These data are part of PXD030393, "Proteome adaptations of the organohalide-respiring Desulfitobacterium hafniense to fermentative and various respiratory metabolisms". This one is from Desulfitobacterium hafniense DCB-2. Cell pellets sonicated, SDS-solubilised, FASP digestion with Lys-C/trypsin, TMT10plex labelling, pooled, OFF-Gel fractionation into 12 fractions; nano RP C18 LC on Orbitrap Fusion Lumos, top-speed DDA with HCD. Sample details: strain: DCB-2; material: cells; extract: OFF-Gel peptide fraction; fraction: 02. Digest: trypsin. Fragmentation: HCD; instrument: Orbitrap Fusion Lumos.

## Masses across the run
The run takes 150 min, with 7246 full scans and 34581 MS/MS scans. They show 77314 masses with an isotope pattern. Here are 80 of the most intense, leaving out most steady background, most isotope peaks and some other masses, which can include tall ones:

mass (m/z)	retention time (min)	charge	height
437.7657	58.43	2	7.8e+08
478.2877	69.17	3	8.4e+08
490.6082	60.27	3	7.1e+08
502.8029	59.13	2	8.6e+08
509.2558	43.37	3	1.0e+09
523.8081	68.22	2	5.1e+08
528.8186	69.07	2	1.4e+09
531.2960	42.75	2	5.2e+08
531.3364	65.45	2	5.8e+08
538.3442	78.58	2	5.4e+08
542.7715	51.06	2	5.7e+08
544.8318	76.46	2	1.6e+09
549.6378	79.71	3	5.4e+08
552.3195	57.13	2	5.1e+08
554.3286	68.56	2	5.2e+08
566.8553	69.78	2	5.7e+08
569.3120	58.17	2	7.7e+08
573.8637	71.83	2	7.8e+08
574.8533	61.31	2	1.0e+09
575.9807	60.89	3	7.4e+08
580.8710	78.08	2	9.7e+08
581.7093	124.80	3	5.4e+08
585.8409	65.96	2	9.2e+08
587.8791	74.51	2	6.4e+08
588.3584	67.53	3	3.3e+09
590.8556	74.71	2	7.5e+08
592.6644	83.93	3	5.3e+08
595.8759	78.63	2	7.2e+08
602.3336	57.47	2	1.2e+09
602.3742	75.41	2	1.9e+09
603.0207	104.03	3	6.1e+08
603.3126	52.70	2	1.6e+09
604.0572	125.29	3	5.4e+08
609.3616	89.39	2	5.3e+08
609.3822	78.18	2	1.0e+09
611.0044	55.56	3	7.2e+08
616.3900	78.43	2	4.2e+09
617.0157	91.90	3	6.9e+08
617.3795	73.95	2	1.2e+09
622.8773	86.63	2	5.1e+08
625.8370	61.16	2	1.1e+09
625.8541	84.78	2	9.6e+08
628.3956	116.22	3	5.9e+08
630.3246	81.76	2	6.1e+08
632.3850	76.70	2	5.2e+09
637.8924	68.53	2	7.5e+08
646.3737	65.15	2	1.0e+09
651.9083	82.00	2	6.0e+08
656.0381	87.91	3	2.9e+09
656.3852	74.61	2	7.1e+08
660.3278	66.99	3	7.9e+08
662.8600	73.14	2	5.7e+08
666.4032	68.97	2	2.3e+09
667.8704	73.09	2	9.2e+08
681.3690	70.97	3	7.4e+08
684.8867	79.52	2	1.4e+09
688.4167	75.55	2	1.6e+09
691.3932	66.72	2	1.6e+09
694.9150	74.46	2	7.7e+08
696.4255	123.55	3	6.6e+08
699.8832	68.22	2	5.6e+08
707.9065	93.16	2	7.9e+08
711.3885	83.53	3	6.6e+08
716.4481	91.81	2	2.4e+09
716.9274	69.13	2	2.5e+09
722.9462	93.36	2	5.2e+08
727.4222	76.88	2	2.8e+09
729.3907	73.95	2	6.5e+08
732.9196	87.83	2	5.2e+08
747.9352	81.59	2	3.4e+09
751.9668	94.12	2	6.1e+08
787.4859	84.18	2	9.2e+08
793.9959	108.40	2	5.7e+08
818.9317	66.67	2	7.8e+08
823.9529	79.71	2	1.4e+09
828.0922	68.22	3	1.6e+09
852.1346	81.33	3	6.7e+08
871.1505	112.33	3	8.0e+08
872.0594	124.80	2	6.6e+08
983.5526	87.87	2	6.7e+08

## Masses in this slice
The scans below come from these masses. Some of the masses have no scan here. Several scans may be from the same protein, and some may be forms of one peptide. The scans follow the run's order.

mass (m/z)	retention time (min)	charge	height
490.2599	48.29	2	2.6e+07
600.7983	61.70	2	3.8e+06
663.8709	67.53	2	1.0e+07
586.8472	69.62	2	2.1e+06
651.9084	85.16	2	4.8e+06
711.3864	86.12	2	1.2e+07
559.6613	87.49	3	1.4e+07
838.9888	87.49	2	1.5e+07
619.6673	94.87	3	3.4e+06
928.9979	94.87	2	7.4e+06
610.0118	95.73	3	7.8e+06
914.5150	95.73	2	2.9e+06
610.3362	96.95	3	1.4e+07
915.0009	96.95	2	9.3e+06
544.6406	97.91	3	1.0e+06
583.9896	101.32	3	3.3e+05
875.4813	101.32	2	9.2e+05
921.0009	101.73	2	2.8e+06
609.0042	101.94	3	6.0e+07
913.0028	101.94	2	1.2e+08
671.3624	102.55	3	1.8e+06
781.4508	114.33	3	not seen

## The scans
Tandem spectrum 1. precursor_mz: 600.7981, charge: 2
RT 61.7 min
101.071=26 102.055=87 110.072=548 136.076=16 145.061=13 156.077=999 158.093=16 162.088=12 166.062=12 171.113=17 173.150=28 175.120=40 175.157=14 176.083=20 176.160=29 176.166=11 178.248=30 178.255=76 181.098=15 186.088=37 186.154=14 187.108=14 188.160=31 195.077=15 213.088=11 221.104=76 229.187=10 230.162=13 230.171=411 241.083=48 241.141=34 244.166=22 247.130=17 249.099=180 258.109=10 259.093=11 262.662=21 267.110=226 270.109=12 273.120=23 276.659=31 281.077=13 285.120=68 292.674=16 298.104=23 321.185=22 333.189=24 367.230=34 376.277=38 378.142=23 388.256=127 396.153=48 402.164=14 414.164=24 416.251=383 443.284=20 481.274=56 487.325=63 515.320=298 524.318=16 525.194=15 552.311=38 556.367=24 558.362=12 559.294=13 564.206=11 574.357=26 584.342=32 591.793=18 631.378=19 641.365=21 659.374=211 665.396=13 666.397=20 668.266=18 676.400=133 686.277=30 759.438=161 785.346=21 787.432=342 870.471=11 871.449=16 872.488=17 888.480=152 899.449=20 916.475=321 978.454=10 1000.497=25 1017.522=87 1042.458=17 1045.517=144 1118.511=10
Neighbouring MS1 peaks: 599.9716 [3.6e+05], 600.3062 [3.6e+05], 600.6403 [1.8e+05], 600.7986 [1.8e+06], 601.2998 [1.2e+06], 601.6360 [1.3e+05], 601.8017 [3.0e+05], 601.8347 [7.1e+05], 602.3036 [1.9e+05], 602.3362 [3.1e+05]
Fragment annotation:
- 156.077: y1+ +H
- 285.120: y2+ +E
- 414.164: y3+ +E
- 686.277: y6+ +SGQ
- 785.346: y7+ +V
- 416.251: b1+ +[+229.1629]-W
- 515.320: b2+ +V
- 659.374: b4+ +SG
- 787.432: b5+ +Q
- 916.475: b6+ +E
- 1045.517: b7+ +E
- 267.110: y2-H2O+
- 396.153: y3-H2O+
- 525.194: y4-NH3+
- 668.266: y6-H2O+
- 584.342: b3-H2O+
- 641.365: b4-H2O+
- 899.449: b6-NH3+
- 388.256: a1+
- 487.325: a2+
- 574.357: a3+
- 631.378: a4+
- 759.438: a5+
- 888.480: a6+
- 1017.522: a7+
- 591.793: p-H2O++
- 145.061: internal SG
- 158.093: internal GQ-CO
- 186.088: internal GQ
- 187.108: internal VS
- 241.083: internal EE-H2O
- 258.109: internal QE
- 259.093: internal EE
- 273.120: internal SGQ
- 402.164: internal SGQE
- 101.071: immonium Q
- 102.055: immonium E
- 110.072: immonium H
- 230.171: cleaved tag
Best candidate: [+229.1629]-WVSGQEEH 99%
Source protein: Short-chain dehydrogenase/reductase SDR (Dhaf_3341, B8G2K9)

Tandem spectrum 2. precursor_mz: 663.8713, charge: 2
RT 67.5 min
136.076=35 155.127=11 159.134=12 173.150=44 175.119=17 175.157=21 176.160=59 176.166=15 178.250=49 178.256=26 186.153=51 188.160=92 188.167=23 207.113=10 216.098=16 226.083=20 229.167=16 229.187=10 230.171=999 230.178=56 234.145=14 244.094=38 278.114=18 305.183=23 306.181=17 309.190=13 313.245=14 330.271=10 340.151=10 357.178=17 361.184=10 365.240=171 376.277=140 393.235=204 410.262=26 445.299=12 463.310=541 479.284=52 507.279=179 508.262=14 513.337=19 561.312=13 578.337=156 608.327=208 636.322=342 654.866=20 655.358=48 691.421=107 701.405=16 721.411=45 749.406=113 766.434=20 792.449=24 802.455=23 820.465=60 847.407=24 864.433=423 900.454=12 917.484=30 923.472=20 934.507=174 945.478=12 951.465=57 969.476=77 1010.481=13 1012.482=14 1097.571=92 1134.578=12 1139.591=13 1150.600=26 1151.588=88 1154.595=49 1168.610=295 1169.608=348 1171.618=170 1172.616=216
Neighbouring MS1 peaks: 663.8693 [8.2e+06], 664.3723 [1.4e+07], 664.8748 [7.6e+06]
Fragment annotation:
- 376.277: y1+ +K[+229.1629]
- 463.310: y2+ +S
- 578.337: y3+ +D
- 691.421: y4+ +L
- 820.465: y5+ +E
- 934.507: y6+ +N
- 393.235: b1+ +[+229.1629]-Y
- 507.279: b2+ +N
- 636.322: b3+ +E
- 749.406: b4+ +L
- 864.433: b5+ +D
- 951.465: b6+ +S
- 445.299: y2-H2O+
- 561.312: y3-NH3+
- 802.455: y5-H2O+
- 917.484: y6-NH3+
- 847.407: b5-NH3+
- 365.240: a1+
- 479.284: a2+
- 608.327: a3+
- 721.411: a4+
- 923.472: a6+
- 654.866: p-H2O++
- 655.358: p-NH3++
- 216.098: internal NE-CO
- 226.083: internal NE-H2O
- 244.094: internal NE
- 357.178: internal NEL
- 136.076: immonium Y
- 230.171: cleaved tag
Best candidate: [+229.1629]-YNELDSK[+229.1629] 99%
Source protein: Cell shape-determining protein MreC (Dhaf_4350, B8FVF3)

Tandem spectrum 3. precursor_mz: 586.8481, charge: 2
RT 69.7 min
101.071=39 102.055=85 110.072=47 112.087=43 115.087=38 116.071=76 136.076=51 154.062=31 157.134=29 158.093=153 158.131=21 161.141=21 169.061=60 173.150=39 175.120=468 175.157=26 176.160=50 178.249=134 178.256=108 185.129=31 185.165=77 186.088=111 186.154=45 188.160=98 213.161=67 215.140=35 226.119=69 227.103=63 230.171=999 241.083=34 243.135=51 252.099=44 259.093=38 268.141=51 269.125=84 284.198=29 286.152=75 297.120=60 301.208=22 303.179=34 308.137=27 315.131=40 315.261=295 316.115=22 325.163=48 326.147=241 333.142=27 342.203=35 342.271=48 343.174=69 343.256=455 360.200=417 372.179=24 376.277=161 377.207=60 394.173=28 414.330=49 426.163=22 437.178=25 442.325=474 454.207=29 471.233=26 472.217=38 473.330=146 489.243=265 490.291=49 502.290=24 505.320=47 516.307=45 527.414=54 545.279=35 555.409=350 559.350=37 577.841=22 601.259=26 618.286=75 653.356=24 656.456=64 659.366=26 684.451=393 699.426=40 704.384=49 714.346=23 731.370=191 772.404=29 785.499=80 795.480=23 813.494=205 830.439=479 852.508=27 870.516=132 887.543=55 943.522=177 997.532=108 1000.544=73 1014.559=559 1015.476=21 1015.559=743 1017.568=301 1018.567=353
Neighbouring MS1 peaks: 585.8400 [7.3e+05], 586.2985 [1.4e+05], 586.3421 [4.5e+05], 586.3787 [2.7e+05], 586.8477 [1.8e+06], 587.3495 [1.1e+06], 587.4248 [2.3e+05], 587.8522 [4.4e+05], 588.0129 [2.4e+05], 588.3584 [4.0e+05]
Fragment annotation:
- 175.120: y1+ +R
- 303.179: y2+ +Q
- 360.200: y3+ +G
- 489.243: y4+ +E
- 618.286: y5+ +E
- 731.370: y6+ +I
- 830.439: y7+ +V
- 343.256: b1+ +[+229.1629]-I
- 442.325: b2+ +V
- 555.409: b3+ +I
- 684.451: b4+ +E
- 813.494: b5+ +E
- 870.516: b6+ +G
- 158.093: y1-NH3+
- 286.152: y2-NH3+
- 343.174: y3-NH3+
- 471.233: y4-H2O+
- 472.217: y4-NH3+
- 601.259: y5-NH3+
- 714.346: y6-NH3+
- 795.480: b5-H2O+
- 852.508: b6-H2O+
- 315.261: a1+
- 414.330: a2+
- 527.414: a3+
- 656.456: a4+
- 785.499: a5+
- 577.841: p-H2O++
- 185.165: internal VI-CO
- 186.088: internal GQ
- 213.161: internal VI
- 215.140: internal IE-CO
- 241.083: internal EE-H2O
- 243.135: internal IE
- 259.093: internal EE
- 297.120: internal EGQ-H2O
- 315.131: internal EGQ
- 316.115: internal EEG
- 342.203: internal VIE
- 372.179: internal IEE
- 101.071: immonium Q
- 102.055: immonium E
- 112.087: immonium R-NH3
- 230.171: cleaved tag
Best candidate: [+229.1629]-IVIEEGQR 99%
Source protein: Glutamate synthase (Ferredoxin) (Dhaf_0946, B8FYC2)

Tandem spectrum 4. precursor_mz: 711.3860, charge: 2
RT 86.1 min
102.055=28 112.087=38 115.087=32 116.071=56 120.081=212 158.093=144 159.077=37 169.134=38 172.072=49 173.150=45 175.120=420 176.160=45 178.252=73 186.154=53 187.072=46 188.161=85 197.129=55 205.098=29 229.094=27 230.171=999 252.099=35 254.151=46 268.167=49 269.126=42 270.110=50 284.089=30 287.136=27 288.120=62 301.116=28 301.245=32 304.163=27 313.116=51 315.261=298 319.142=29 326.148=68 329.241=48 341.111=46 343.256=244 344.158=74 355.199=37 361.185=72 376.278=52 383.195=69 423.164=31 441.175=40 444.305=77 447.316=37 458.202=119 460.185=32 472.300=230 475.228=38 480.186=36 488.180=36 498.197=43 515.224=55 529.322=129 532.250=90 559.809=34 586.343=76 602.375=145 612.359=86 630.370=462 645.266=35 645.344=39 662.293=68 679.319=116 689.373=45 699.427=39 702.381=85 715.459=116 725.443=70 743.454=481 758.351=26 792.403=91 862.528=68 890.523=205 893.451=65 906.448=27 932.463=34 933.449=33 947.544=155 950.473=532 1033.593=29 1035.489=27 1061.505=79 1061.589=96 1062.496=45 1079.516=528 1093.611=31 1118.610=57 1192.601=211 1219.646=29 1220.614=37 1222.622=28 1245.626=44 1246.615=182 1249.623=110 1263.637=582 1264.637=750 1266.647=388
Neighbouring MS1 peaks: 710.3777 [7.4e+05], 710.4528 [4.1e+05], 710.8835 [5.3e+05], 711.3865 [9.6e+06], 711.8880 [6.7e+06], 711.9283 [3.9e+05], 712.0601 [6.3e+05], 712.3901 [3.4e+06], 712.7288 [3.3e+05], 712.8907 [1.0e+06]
Fragment annotation:
- 175.120: y1+ +R
- 304.163: y2+ +E
- 361.185: y3+ +G
- 475.228: y4+ +N
- 532.250: y5+ +G
- 679.319: y6+ +F
- 792.403: y7+ +L
- 893.451: y8+ +T
- 950.473: y9+ +G
- 1079.516: y10+ +E
- 343.256: b1+ +[+229.1629]-I
- 472.300: b2+ +E
- 529.322: b3+ +G
- 630.370: b4+ +T
- 743.454: b5+ +L
- 890.523: b6+ +F
- 947.544: b7+ +G
- 1061.589: b8+ +N
- 1118.610: b9+ +G
- 158.093: y1-NH3+
- 287.136: y2-NH3+
- 344.158: y3-NH3+
- 458.202: y4-NH3+
- 515.224: y5-NH3+
- 662.293: y6-NH3+
- 932.463: y9-H2O+
- 933.449: y9-NH3+
- 1061.505: y10-H2O+
- 1062.496: y10-NH3+
- 612.359: b4-H2O+
- 725.443: b5-H2O+
- 315.261: a1+
- 444.305: a2+
- 602.375: a4+
- 715.459: a5+
- 862.528: a6+
- 1033.593: a8+
- 702.381: p-H2O++
- 159.077: internal GT
- 172.072: internal GN
- 187.072: internal EG
- 205.098: internal FG
- 229.094: internal GNG
- 270.110: internal EGT-H2O
- 288.120: internal EGT
- 301.116: internal NGE
- 319.142: internal FGN
- 102.055: immonium E
- 112.087: immonium R-NH3
- 120.081: immonium F
- 230.171: cleaved tag
Best candidate: [+229.1629]-IEGTLFGNGER 99%
Source protein: 2-isopropylmalate synthase (leuA, Q24PE3)

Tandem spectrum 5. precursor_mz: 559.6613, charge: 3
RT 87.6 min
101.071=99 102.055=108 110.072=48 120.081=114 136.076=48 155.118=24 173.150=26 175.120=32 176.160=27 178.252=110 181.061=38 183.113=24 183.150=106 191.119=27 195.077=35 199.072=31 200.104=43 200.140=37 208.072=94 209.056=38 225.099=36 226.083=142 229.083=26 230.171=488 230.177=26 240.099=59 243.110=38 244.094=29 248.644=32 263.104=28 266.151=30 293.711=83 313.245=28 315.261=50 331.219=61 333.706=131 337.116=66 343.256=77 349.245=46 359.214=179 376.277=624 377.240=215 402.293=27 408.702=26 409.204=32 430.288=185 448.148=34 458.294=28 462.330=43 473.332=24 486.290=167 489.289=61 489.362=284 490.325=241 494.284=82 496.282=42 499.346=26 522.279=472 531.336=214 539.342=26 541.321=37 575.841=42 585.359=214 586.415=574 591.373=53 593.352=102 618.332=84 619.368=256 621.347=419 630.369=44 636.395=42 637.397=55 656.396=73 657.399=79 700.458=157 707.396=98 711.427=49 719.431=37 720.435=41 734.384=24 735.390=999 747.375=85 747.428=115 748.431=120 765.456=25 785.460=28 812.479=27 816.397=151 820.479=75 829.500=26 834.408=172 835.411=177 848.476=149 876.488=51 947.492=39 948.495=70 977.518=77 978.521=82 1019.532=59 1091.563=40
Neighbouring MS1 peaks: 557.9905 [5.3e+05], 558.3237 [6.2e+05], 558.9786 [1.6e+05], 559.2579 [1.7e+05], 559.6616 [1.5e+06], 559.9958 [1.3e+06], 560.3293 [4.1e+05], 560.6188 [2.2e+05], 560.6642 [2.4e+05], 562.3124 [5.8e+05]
Fragment annotation:
- 376.277: y1+ +K[+229.1629]
- 489.362: y2+ +I
- 586.415: y3+ +P
- 293.711: y3++
- 700.458: y4+ +N
- 829.500: y5+ +E
- 359.214: b1+ +[+229.1629]-E
- 522.279: b2+ +Y
- 621.347: b3+ +V
- 735.390: b4+ +N
- 848.476: b5+ +I
- 977.518: b6+ +E
- 1091.563: b7+ +N
- 812.479: y5-NH3+
- 331.219: a1+
- 494.284: a2+
- 593.352: a3+
- 707.396: a4+
- 820.479: a5+
- 226.083: internal EN-H2O
- 244.094: internal EN
- 102.055: immonium E
- 136.076: immonium Y
- 230.171: cleaved tag
- 978.521: b6+ M+1
Best candidate: [+229.1629]-EYVNIENPIK[+229.1629] 99%
Source protein: 2-isopropylmalate synthase (leuA, Q24PE3)

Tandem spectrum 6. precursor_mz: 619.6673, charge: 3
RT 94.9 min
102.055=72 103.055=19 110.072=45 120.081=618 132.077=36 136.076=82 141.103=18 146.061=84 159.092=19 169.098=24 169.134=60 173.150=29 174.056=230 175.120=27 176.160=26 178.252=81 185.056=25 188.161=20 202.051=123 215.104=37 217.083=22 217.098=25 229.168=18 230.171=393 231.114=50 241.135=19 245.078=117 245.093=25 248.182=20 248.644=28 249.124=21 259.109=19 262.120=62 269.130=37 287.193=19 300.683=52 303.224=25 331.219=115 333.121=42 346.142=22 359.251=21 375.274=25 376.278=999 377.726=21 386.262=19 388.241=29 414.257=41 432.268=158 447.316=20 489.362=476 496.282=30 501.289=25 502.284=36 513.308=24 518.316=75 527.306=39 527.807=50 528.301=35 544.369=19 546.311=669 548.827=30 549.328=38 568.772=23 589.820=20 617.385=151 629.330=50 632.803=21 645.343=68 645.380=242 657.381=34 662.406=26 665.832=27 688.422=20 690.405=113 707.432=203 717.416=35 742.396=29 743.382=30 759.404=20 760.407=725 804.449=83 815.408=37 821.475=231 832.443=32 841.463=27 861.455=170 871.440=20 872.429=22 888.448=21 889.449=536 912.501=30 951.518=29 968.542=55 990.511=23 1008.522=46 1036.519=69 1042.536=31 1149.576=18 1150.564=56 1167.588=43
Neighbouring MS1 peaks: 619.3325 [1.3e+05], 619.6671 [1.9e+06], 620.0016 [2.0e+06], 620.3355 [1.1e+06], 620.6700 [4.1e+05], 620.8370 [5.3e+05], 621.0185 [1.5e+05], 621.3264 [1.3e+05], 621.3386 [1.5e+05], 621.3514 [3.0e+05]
Fragment annotation:
- 376.278: y1+ +K[+229.1629]
- 489.362: y2+ +L
- 707.432: y3+ +W[+31.9898]
- 821.475: y4+ +N
- 968.542: y5+ +F
- 331.219: b1+ +[+229.1629]-T
- 432.268: b2+ +T
- 546.311: b3+ +N
- 645.380: b4+ +V
- 760.407: b5+ +D
- 889.449: b6+ +E
- 1036.519: b7+ +F
- 1150.564: b8+ +N
- 359.251: y1-NH3+
- 690.405: y3-NH3+
- 804.449: y4-NH3+
- 951.518: y5-NH3+
- 414.257: b2-H2O+
- 528.301: b3-H2O+
- 742.396: b5-H2O+
- 743.382: b5-NH3+
- 871.440: b6-H2O+
- 872.429: b6-NH3+
- 303.224: a1+
- 518.316: a3+
- 617.385: a4+
- 861.455: a6+
- 1008.522: a7+
- 215.104: internal VD
- 217.083: internal DE-CO
- 245.078: internal DE
- 262.120: internal FN
- 333.121: internal NW[+31.9898]
- 102.055: immonium E
- 120.081: immonium F
- 159.092: immonium W
- 230.171: cleaved tag
Best candidate: [+229.1629]-TTNVDEFNW[+31.9898]LK[+229.1629] 90%
Source protein: NADH-quinone oxidoreductase subunit K (nuoK, B8FRK0)

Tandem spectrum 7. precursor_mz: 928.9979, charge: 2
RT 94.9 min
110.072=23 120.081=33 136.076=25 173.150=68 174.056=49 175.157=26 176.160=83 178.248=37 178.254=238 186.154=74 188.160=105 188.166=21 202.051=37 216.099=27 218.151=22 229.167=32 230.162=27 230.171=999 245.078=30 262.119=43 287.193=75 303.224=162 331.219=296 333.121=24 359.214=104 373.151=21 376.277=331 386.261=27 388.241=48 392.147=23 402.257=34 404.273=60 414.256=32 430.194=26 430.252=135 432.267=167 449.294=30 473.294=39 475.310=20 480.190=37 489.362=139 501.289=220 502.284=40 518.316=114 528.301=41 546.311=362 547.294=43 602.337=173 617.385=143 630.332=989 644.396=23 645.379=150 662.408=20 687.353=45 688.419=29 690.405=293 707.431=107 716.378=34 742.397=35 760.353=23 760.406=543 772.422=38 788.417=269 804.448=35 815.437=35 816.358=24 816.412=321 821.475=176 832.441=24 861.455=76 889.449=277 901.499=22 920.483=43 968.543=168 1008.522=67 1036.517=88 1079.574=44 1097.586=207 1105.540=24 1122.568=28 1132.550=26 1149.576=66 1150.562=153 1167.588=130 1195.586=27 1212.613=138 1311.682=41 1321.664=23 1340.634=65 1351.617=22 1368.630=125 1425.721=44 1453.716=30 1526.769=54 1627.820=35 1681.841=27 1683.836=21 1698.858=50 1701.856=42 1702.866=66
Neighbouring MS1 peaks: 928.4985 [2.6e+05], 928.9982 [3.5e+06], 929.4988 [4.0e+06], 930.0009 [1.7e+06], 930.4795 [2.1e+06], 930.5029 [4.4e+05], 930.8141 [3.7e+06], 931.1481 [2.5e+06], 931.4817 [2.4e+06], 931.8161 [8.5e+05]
The same neutral mass as scan 6, in a different charge state and at about the same time. Shared peaks include scan 6's b6+, b7+, b8+, y1+, y2+, y3+, y4+ and y5+.
Fragment annotation:
- 376.277: y1+ +K[+229.1629]
- 489.362: y2+ +L
- 707.431: y3+ +W[+31.9898]
- 821.475: y4+ +N
- 968.543: y5+ +F
- 1097.586: y6+ +E
- 1212.613: y7+ +D
- 1311.682: y8+ +V
- 1425.721: y9+ +N
- 1526.769: y10+ +T
- 331.219: b1+ +[+229.1629]-T
- 432.267: b2+ +T
- 546.311: b3+ +N
- 645.379: b4+ +V
- 760.406: b5+ +D
- 889.449: b6+ +E
- 1036.517: b7+ +F
- 1150.562: b8+ +N
- 1368.630: b9+ +W[+31.9898]
- 690.405: y3-NH3+
- 804.448: y4-NH3+
- 1079.574: y6-H2O+
- 1195.586: y7-NH3+
- 414.256: b2-H2O+
- 528.301: b3-H2O+
- 742.397: b5-H2O+
- 1132.550: b8-H2O+
- 1351.617: b9-NH3+
- 303.224: a1+
- 404.273: a2+
- 518.316: a3+
- 617.385: a4+
- 861.455: a6+
- 1008.522: a7+
- 1122.568: a8+
- 1340.634: a9+
- 920.483: p-NH3++
- 216.099: internal TN
- 245.078: internal DE
- 262.119: internal FN
- 333.121: internal NW[+31.9898]
- 392.147: internal DEF
- 430.194: internal TNVD
- 480.190: internal FNW[+31.9898]
- 120.081: immonium F
- 230.171: cleaved tag
Best candidate: [+229.1629]-TTNVDEFNW[+31.9898]LK[+229.1629] 90%
Source protein: NADH-quinone oxidoreductase subunit K (nuoK, B8FRK0)

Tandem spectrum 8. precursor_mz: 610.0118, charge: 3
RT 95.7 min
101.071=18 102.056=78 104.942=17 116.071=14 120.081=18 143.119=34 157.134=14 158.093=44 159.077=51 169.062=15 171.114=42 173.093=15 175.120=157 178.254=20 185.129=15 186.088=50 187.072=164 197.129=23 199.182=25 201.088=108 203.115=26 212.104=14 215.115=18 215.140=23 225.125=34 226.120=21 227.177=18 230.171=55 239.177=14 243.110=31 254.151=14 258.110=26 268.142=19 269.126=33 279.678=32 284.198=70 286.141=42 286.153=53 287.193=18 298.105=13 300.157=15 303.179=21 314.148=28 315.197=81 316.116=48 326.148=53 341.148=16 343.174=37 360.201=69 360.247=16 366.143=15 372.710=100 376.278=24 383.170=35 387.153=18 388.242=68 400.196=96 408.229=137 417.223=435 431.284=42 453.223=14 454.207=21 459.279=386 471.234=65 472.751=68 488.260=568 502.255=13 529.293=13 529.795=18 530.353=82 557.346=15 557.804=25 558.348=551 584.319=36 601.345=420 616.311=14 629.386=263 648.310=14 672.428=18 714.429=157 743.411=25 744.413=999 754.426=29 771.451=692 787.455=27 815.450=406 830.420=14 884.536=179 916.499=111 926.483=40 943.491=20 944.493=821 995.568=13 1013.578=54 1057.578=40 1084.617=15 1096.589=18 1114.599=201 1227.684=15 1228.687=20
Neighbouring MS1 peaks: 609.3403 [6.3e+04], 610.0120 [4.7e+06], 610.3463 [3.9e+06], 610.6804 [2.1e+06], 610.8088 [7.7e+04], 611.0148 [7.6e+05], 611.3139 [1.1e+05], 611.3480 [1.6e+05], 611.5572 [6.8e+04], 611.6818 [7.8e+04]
Fragment annotation:
- 175.120: y1+ +R
- 303.179: y2+ +Q
- 360.201: y3+ +G
- 417.223: y4+ +G
- 488.260: y5+ +A
- 601.345: y6+ +L
- 714.429: y7+ +L
- 771.451: y8+ +G
- 884.536: y9+ +L
- 1013.578: y10+ +E
- 1084.617: y11+ +A
- 287.193: b1+ +[+229.1629]-G
- 388.242: b2+ +T
- 459.279: b3+ +A
- 558.348: b4+ +V
- 629.386: b5+ +A
- 744.413: b6+ +D
- 815.450: b7+ +A
- 944.493: b8+ +E
- 1057.578: b9+ +L
- 1114.599: b10+ +G
- 1227.684: b11+ +L
- 158.093: y1-NH3+
- 286.153: y2-NH3+
- 343.174: y3-NH3+
- 400.196: y4-NH3+
- 471.234: y5-NH3+
- 584.319: y6-NH3+
- 754.426: y8-NH3+
- 995.568: y10-H2O+
- 926.483: b8-H2O+
- 1096.589: b10-H2O+
- 360.247: a2+
- 431.284: a3+
- 530.353: a4+
- 787.455: a7+
- 916.499: a8+
- 143.119: internal AV-CO
- 157.134: internal LA-CO
- 159.077: internal AD-CO
- 171.114: internal AV
- 173.093: internal TA
- 185.129: internal LA
- 186.088: internal GQ
- 187.072: internal AD
- 199.182: internal LL-CO
- 201.088: internal AE
- 227.177: internal LL
- 243.110: internal GGQ
- 258.110: internal ADA
- 284.198: internal LGL
- 286.141: internal VAD
- 298.105: internal DAE-H2O
- 300.157: internal ELG
- 314.148: internal AGGQ
- 316.116: internal DAE
- 387.153: internal ADAE
- 101.071: immonium Q
- 102.056: immonium E
- 230.171: cleaved tag
- 1228.687: b11+ M+1
Best candidate: [+229.1629]-GTAVADAELGLLAGGQR 99%
Source protein: 2-isopropylmalate synthase (leuA, Q24PE3)

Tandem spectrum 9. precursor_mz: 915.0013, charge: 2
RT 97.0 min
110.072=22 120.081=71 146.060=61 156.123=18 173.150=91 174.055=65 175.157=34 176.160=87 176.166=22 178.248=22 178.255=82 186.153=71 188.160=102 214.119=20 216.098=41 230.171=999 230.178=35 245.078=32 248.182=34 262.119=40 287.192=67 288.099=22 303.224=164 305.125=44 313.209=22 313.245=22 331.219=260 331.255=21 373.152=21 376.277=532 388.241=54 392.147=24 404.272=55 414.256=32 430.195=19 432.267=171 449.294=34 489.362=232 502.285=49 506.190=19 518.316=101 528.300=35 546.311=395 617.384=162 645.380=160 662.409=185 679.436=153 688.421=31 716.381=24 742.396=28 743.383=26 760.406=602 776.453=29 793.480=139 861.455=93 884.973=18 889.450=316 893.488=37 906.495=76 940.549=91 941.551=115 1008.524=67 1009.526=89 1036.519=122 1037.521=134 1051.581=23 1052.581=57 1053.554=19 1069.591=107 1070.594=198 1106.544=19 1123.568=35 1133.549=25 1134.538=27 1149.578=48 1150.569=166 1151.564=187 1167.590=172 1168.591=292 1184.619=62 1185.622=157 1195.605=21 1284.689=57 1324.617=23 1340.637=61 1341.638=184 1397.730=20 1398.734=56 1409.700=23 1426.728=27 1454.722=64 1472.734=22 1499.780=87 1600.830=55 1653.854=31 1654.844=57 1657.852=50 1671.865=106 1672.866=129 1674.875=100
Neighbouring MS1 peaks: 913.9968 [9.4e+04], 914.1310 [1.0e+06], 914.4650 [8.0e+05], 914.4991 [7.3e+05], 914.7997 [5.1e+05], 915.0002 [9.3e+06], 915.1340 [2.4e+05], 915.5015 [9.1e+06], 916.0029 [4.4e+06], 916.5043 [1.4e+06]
Against scan 6, this peptide measures about 27.99 Da lighter. Recurring here: that scan's b3+, b4+, b5+, b6+, b7+, b8+, y1+ and y2+. Moved by the same mass: scan 6's y3+ to 679.436, y4+ to 793.480, y5+ to 940.549.
Fragment annotation:
- 376.277: y1+ +K[+229.1629]
- 489.362: y2+ +L
- 679.436: y3+ +W[+3.9949]
- 793.480: y4+ +N
- 940.549: y5+ +F
- 1069.591: y6+ +E
- 1184.619: y7+ +D
- 1397.730: y9+ +NV
- 331.219: b1+ +[+229.1629]-T
- 432.267: b2+ +T
- 546.311: b3+ +N
- 645.380: b4+ +V
- 760.406: b5+ +D
- 889.450: b6+ +E
- 1036.519: b7+ +F
- 1150.569: b8+ +N
- 1340.637: b9+ +W[+3.9949]
- 662.409: y3-NH3+
- 776.453: y4-NH3+
- 1051.581: y6-H2O+
- 1167.590: y7-NH3+
- 414.256: b2-H2O+
- 528.300: b3-H2O+
- 742.396: b5-H2O+
- 743.383: b5-NH3+
- 303.224: a1+
- 404.272: a2+
- 518.316: a3+
- 617.384: a4+
- 861.455: a6+
- 1008.524: a7+
- 214.119: internal NV
- 216.098: internal TN
- 245.078: internal DE
- 262.119: internal FN
- 305.125: internal NW[+3.9949]
- 392.147: internal DEF
- 430.195: internal TNVD
- 506.190: internal DEFN
- 120.081: immonium F
- 230.171: cleaved tag
- 1037.521: b7+ M+1
- 1151.564: b8+ M+1
Best candidate: [+229.1629]-TTNVDEFNW[+3.9949]LK[+229.1629] 90%
Source protein: NADH-quinone oxidoreductase subunit K (nuoK, B8FRK0)

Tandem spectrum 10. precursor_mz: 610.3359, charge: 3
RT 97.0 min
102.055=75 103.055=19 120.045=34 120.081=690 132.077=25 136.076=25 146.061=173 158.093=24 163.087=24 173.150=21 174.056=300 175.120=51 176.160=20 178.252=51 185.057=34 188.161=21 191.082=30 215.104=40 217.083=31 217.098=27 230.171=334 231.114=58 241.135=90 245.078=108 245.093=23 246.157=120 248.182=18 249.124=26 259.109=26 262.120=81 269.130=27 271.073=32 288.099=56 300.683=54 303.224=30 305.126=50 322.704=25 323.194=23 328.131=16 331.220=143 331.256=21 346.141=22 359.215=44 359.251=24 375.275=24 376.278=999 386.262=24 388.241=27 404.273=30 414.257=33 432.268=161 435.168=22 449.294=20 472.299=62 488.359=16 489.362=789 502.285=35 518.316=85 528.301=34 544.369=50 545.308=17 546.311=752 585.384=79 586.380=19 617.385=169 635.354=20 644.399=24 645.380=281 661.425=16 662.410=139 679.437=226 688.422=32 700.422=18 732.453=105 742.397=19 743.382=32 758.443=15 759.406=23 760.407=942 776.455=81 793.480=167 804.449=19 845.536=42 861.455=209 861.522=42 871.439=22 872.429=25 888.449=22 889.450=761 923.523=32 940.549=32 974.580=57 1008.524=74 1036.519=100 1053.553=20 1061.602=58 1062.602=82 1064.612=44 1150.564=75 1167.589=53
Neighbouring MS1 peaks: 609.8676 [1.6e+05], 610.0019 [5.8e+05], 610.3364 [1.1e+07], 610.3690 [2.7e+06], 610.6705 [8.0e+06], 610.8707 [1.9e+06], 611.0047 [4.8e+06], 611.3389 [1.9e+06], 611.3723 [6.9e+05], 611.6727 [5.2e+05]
Same neutral mass as scan 9, at another charge and at about the same time. Recurring here: that scan's b6+, b7+, b8+, y1+, y2+, y3+, y4+ and y5+.
Fragment annotation:
- 376.278: y1+ +K[+229.1629]
- 489.362: y2+ +L
- 679.437: y3+ +W[+3.9949]
- 793.480: y4+ +N
- 940.549: y5+ +F
- 331.220: b1+ +[+229.1629]-T
- 432.268: b2+ +T
- 546.311: b3+ +N
- 645.380: b4+ +V
- 760.407: b5+ +D
- 889.450: b6+ +E
- 1036.519: b7+ +F
- 1150.564: b8+ +N
- 359.251: y1-NH3+
- 661.425: y3-H2O+
- 662.410: y3-NH3+
- 776.455: y4-NH3+
- 923.523: y5-NH3+
- 1167.589: y7-NH3+
- 414.257: b2-H2O+
- 528.301: b3-H2O+
- 742.397: b5-H2O+
- 743.382: b5-NH3+
- 871.439: b6-H2O+
- 872.429: b6-NH3+
- 303.224: a1+
- 404.273: a2+
- 518.316: a3+
- 617.385: a4+
- 861.455: a6+
- 1008.524: a7+
- 215.104: internal VD
- 217.083: internal DE-CO
- 245.078: internal DE
- 262.120: internal FN
- 305.126: internal NW[+3.9949]
- 102.055: immonium E
- 120.081: immonium F
- 230.171: cleaved tag
Best candidate: [+229.1629]-TTNVDEFNW[+3.9949]LK[+229.1629] 90%
Source protein: NADH-quinone oxidoreductase subunit K (nuoK, B8FRK0)

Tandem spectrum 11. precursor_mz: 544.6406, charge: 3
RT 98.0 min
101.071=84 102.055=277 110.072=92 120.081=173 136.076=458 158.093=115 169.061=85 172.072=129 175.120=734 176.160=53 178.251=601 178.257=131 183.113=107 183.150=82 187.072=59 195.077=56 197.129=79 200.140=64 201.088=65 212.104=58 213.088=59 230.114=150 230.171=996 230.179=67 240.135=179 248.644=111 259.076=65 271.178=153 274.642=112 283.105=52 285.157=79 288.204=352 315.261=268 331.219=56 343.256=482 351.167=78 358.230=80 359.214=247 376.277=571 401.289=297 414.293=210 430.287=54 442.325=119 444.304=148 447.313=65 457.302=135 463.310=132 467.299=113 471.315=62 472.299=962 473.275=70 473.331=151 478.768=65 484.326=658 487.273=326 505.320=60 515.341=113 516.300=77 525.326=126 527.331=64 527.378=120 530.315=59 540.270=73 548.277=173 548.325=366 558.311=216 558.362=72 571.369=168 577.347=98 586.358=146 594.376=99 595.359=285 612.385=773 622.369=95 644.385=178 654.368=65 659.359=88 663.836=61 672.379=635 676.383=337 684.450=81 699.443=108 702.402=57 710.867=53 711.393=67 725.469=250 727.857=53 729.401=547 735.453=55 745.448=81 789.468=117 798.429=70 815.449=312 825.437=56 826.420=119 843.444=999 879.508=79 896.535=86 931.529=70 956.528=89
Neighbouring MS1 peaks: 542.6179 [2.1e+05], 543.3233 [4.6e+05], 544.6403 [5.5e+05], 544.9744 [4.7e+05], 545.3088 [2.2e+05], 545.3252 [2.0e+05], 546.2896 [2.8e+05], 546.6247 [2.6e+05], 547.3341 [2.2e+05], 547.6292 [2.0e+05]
Fragment annotation:
- 175.120: y1+ +R
- 288.204: y2+ +L
- 401.289: y3+ +L
- 548.325: y4+ +M[+15.9949]
- 676.383: y5+ +Q
- 789.468: y6+ +L
- 343.256: b1+ +[+229.1629]-L
- 472.299: b2+ +E
- 672.379: b4+ +AE
- 729.401: b5+ +G
- 843.444: b6+ +N
- 956.528: b7+ +L
- 158.093: y1-NH3+
- 271.178: y2-NH3+
- 484.326: y4-CH4SO+
- 530.315: y4-H2O+
- 612.385: y5-CH4SO+
- 659.359: y5-NH3+
- 725.469: y6-CH4SO+
- 896.535: y8-CH4SO+
- 525.326: b3-H2O+
- 654.368: b4-H2O+
- 711.393: b5-H2O+
- 825.437: b6-H2O+
- 826.420: b6-NH3+
- 315.261: a1+
- 444.304: a2+
- 515.341: a3+
- 644.385: a4+
- 815.449: a6+
- 285.157: internal GNL
- 101.071: immonium Q
- 102.055: immonium E
- 230.171: cleaved tag
Best candidate: [+229.1629]-LEAEGNLQM[+15.9949]LLR 99%
Source protein: Cell shape-determining protein MreC (Dhaf_4350, B8FVF3)

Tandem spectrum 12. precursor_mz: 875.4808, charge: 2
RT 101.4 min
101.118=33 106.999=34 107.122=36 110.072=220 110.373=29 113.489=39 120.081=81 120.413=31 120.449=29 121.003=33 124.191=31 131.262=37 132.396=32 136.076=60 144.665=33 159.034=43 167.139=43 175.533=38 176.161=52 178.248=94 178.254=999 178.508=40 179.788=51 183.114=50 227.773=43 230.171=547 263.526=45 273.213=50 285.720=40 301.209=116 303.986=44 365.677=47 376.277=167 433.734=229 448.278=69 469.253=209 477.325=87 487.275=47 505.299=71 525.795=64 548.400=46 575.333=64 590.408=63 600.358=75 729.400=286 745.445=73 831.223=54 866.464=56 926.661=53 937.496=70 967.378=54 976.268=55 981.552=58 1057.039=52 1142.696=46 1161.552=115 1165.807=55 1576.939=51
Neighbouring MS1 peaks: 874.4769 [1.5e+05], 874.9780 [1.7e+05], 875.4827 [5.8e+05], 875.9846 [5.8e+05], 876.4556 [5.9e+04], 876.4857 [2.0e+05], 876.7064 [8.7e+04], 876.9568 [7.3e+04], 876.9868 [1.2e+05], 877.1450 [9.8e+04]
Fragment annotation:
- 376.277: y1+ +K[+229.1629]
- 477.325: y2+ +T
- 590.408: y3+ +I
- 981.552: y6+ +FED
- 301.209: b1+ +[+229.1629]-A
- 448.278: b2+ +F
- 505.299: b3+ +G
- 273.213: a1+
- 120.081: immonium F
- 136.076: immonium Y
- 230.171: cleaved tag
Best candidate: [+229.1629]-AFGYTFEDITK[+229.1629] 90%
Source protein: Glutamate synthase (Ferredoxin) (Dhaf_0946, B8FYC2)

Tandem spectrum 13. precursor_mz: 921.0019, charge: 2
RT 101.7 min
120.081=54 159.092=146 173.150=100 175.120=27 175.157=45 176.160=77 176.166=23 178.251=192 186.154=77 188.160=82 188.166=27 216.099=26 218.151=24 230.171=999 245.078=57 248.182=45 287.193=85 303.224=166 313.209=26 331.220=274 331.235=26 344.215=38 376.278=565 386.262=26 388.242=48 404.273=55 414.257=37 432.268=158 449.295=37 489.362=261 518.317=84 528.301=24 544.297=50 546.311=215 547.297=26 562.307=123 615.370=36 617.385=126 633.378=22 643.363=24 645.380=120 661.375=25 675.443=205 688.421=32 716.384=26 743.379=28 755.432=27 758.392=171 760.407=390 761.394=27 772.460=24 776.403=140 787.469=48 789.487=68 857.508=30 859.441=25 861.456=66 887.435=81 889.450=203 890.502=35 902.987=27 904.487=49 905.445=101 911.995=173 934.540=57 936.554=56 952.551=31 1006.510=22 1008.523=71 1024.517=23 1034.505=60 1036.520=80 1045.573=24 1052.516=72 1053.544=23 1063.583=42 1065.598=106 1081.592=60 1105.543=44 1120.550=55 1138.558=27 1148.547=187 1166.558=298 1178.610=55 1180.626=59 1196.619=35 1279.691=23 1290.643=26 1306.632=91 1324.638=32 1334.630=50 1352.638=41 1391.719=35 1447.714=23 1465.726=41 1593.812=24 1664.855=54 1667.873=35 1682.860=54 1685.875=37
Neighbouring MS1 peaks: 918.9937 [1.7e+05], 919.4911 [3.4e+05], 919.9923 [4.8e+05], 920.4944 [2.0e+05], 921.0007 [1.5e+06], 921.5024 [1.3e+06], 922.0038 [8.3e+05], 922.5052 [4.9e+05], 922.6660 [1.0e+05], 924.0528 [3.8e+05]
Fragment annotation: no assignments
Best candidate: unassigned

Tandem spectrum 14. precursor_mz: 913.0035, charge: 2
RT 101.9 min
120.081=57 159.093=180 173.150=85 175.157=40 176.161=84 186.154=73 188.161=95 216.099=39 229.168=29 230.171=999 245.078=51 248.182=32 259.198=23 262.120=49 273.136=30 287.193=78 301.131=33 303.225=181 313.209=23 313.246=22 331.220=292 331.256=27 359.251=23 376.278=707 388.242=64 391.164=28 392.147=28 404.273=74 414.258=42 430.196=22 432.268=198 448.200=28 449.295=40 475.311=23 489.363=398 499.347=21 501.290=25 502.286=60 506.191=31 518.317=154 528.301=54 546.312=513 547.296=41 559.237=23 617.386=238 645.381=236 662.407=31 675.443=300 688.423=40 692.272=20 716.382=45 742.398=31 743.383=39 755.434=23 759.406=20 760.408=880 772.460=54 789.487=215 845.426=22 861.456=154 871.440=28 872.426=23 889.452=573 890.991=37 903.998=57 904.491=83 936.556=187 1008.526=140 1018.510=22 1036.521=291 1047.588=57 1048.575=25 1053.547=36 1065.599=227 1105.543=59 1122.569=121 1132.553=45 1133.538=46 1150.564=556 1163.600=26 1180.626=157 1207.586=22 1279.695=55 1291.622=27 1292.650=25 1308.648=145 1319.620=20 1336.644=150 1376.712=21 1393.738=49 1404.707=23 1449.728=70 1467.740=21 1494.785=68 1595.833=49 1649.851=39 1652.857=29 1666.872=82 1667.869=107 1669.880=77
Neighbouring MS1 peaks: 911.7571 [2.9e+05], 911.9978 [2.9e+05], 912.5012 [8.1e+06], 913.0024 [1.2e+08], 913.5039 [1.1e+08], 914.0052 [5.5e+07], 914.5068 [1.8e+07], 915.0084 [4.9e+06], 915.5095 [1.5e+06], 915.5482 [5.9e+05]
Compared with scan 10, this peptide measures about 3.99 Da lighter. The peaks in common include scan 10's b3+, b4+, b5+, b6+, b7+, b8+, y1+ and y2+. Shifted by that mass: that scan's y3+ to 675.443, y4+ to 789.487, y5+ to 936.556.
Fragment annotation:
- 376.278: y1+ +K[+229.1629]
- 489.363: y2+ +L
- 675.443: y3+ +W
- 789.487: y4+ +N
- 936.556: y5+ +F
- 1065.599: y6+ +E
- 1180.626: y7+ +D
- 1279.695: y8+ +V
- 1393.738: y9+ +N
- 1494.785: y10+ +T
- 331.220: b1+ +[+229.1629]-T
- 432.268: b2+ +T
- 546.312: b3+ +N
- 645.381: b4+ +V
- 760.408: b5+ +D
- 889.452: b6+ +E
- 1036.521: b7+ +F
- 1150.564: b8+ +N
- 1336.644: b9+ +W
- 1449.728: b10+ +L
- 359.251: y1-NH3+
- 772.460: y4-NH3+
- 1047.588: y6-H2O+
- 1048.575: y6-NH3+
- 1163.600: y7-NH3+
- 1376.712: y9-NH3+
- 414.258: b2-H2O+
- 528.301: b3-H2O+
- 742.398: b5-H2O+
- 743.383: b5-NH3+
- 871.440: b6-H2O+
- 872.426: b6-NH3+
- 1018.510: b7-H2O+
- 1132.553: b8-H2O+
- 1133.538: b8-NH3+
- 1319.620: b9-NH3+
- 303.225: a1+
- 404.273: a2+
- 518.317: a3+
- 617.386: a4+
- 861.456: a6+
- 1008.526: a7+
- 1122.569: a8+
- 1308.648: a9+
- 903.998: p-H2O++
- 904.491: p-NH3++
- 216.099: internal TN
- 245.078: internal DE
- 262.120: internal FN
- 273.136: internal NW-CO
- 301.131: internal NW
- 391.164: internal EFN
- 392.147: internal DEF
- 430.196: internal TNVD
- 448.200: internal FNW
- 506.191: internal DEFN
- 120.081: immonium F
- 159.093: immonium W
- 230.171: cleaved tag
Best candidate: [+229.1629]-TTNVDEFNWLK[+229.1629] 99%
Source protein: NADH-quinone oxidoreductase subunit K (nuoK, B8FRK0)

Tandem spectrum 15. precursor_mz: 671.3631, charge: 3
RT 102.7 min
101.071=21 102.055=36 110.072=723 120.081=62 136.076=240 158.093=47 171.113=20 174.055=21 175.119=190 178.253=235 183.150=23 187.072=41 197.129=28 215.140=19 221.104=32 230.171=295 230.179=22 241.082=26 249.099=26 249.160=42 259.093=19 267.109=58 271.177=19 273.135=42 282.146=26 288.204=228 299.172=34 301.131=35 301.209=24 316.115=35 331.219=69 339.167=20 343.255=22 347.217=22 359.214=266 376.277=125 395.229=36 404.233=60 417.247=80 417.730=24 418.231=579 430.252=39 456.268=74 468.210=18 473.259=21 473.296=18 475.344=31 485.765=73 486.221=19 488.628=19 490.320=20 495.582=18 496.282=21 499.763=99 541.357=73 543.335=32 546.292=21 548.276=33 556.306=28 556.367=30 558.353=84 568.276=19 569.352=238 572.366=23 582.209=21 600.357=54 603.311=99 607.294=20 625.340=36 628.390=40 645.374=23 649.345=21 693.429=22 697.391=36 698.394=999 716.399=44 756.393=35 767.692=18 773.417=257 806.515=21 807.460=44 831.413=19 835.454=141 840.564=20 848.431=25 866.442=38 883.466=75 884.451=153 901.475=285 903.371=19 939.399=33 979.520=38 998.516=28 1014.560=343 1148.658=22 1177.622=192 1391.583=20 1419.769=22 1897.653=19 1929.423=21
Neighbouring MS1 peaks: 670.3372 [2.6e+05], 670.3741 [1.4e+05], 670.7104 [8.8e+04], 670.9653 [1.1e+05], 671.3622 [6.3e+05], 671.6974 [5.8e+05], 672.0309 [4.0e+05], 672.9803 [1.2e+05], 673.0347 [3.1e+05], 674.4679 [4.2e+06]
Fragment annotation:
- 175.119: y1+ +R
- 288.204: y2+ +I
- 417.247: y3+ +E
- 546.292: y4+ +E
- 603.311: y5+ +G
- 716.399: y6+ +L
- 773.417: y7+ +G
- 901.475: y8+ +Q
- 1014.560: y9+ +L
- 1177.622: y10+ +Y
- 359.214: b1+ +[+229.1629]-E
- 456.268: b2+ +P
- 569.352: b3+ +L
- 698.394: b4+ +E
- 835.454: b5+ +H
- 418.231: b5++
- 998.516: b6+ +Y
- 499.763: b6++
- 556.306: b7++ +L
- 158.093: y1-NH3+
- 271.177: y2-NH3+
- 756.393: y7-NH3+
- 883.466: y8-H2O+
- 884.451: y8-NH3+
- 331.219: a1+
- 541.357: a3+
- 807.460: a5+
- 171.113: internal GL
- 187.072: internal GE
- 241.082: internal EE-H2O
- 249.099: internal EH-H2O
- 259.093: internal EE
- 267.109: internal EH
- 273.135: internal HY-CO
- 299.172: internal LQG
- 301.131: internal HY
- 316.115: internal GEE
- 101.071: immonium Q
- 102.055: immonium E
- 110.072: immonium H
- 136.076: immonium Y
- 230.171: cleaved tag
Best candidate: [+229.1629]-EPLEHYLQGLGEEIR 99%
Source protein: Coproporphyrinogen dehydrogenase (Dhaf_3606, B8FQT6)

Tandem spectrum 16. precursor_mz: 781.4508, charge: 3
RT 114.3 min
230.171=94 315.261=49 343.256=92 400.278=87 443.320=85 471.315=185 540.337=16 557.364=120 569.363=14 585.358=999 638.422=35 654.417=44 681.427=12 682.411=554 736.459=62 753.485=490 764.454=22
Fragment annotation:
- 230.171: cleaved tag
Best candidate: [+229.1629]-ELM[+15.9949]PEEIK[+229.1629]DIFFK[+229.1629] 50%
Source protein: 2-isopropylmalate synthase (leuA, Q24PE3), if the peptide is right

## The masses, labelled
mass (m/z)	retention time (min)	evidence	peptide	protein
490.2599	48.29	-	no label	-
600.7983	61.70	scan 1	[+229.1629]-WVSGQEEH	Short-chain dehydrogenase/reductase SDR (B8G2K9)
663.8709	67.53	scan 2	[+229.1629]-YNELDSK[+229.1629]	Cell shape-determining protein MreC (B8FVF3)
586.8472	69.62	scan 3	[+229.1629]-IVIEEGQR	Glutamate synthase (Ferredoxin) (B8FYC2)
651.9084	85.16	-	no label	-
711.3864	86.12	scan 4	[+229.1629]-IEGTLFGNGER	leuA
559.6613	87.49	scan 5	[+229.1629]-EYVNIENPIK[+229.1629]	leuA
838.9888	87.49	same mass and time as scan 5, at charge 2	[+229.1629]-EYVNIENPIK[+229.1629]	leuA
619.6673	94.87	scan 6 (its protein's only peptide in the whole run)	[+229.1629]-TTNVDEFNW[+31.9898]LK[+229.1629]	nuoK (rests on one peptide)
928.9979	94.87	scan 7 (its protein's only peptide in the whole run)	[+229.1629]-TTNVDEFNW[+31.9898]LK[+229.1629]	nuoK (rests on one peptide)
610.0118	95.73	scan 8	[+229.1629]-GTAVADAELGLLAGGQR	leuA
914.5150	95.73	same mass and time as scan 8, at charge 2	[+229.1629]-GTAVADAELGLLAGGQR	leuA
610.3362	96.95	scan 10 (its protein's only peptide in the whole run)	[+229.1629]-TTNVDEFNW[+3.9949]LK[+229.1629]	nuoK (rests on one peptide)
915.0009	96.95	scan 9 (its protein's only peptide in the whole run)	[+229.1629]-TTNVDEFNW[+3.9949]LK[+229.1629]	nuoK (rests on one peptide)
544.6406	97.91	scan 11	[+229.1629]-LEAEGNLQM[+15.9949]LLR	Cell shape-determining protein MreC (B8FVF3)
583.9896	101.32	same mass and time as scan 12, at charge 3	[+229.1629]-AFGYTFEDITK[+229.1629]	Glutamate synthase (Ferredoxin) (B8FYC2)
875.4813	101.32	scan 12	[+229.1629]-AFGYTFEDITK[+229.1629]	Glutamate synthase (Ferredoxin) (B8FYC2)
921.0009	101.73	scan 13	no label	-
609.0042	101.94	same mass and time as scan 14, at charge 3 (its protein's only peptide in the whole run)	[+229.1629]-TTNVDEFNWLK[+229.1629]	nuoK (rests on one peptide)
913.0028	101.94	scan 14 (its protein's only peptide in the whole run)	[+229.1629]-TTNVDEFNWLK[+229.1629]	nuoK (rests on one peptide)
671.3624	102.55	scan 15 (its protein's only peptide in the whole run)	[+229.1629]-EPLEHYLQGLGEEIR	Coproporphyrinogen dehydrogenase (B8FQT6) (rests on one peptide)
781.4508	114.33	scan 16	[+229.1629]-ELM[+15.9949]PEEIK[+229.1629]DIFFK[+229.1629] (uncertain)	leuA, if the peptide is right

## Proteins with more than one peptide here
- Scans 2 and 11: 2 peptides of Cell shape-determining protein MreC (Dhaf_4350, B8FVF3). These scans cover residues 104-110 and 211-222 of its 288 residues.
- Scans 3 and 12: 2 peptides of Glutamate synthase (Ferredoxin) (Dhaf_0946, B8FYC2). These scans cover residues 117-124 and 488-498 of its 1539 residues.
- Scans 4, 5 and 8: 3 peptides of 2-isopropylmalate synthase (leuA, Q24PE3). These scans cover residues 249-276 and 435-444 of its 557 residues. Scan 16 may belong here too.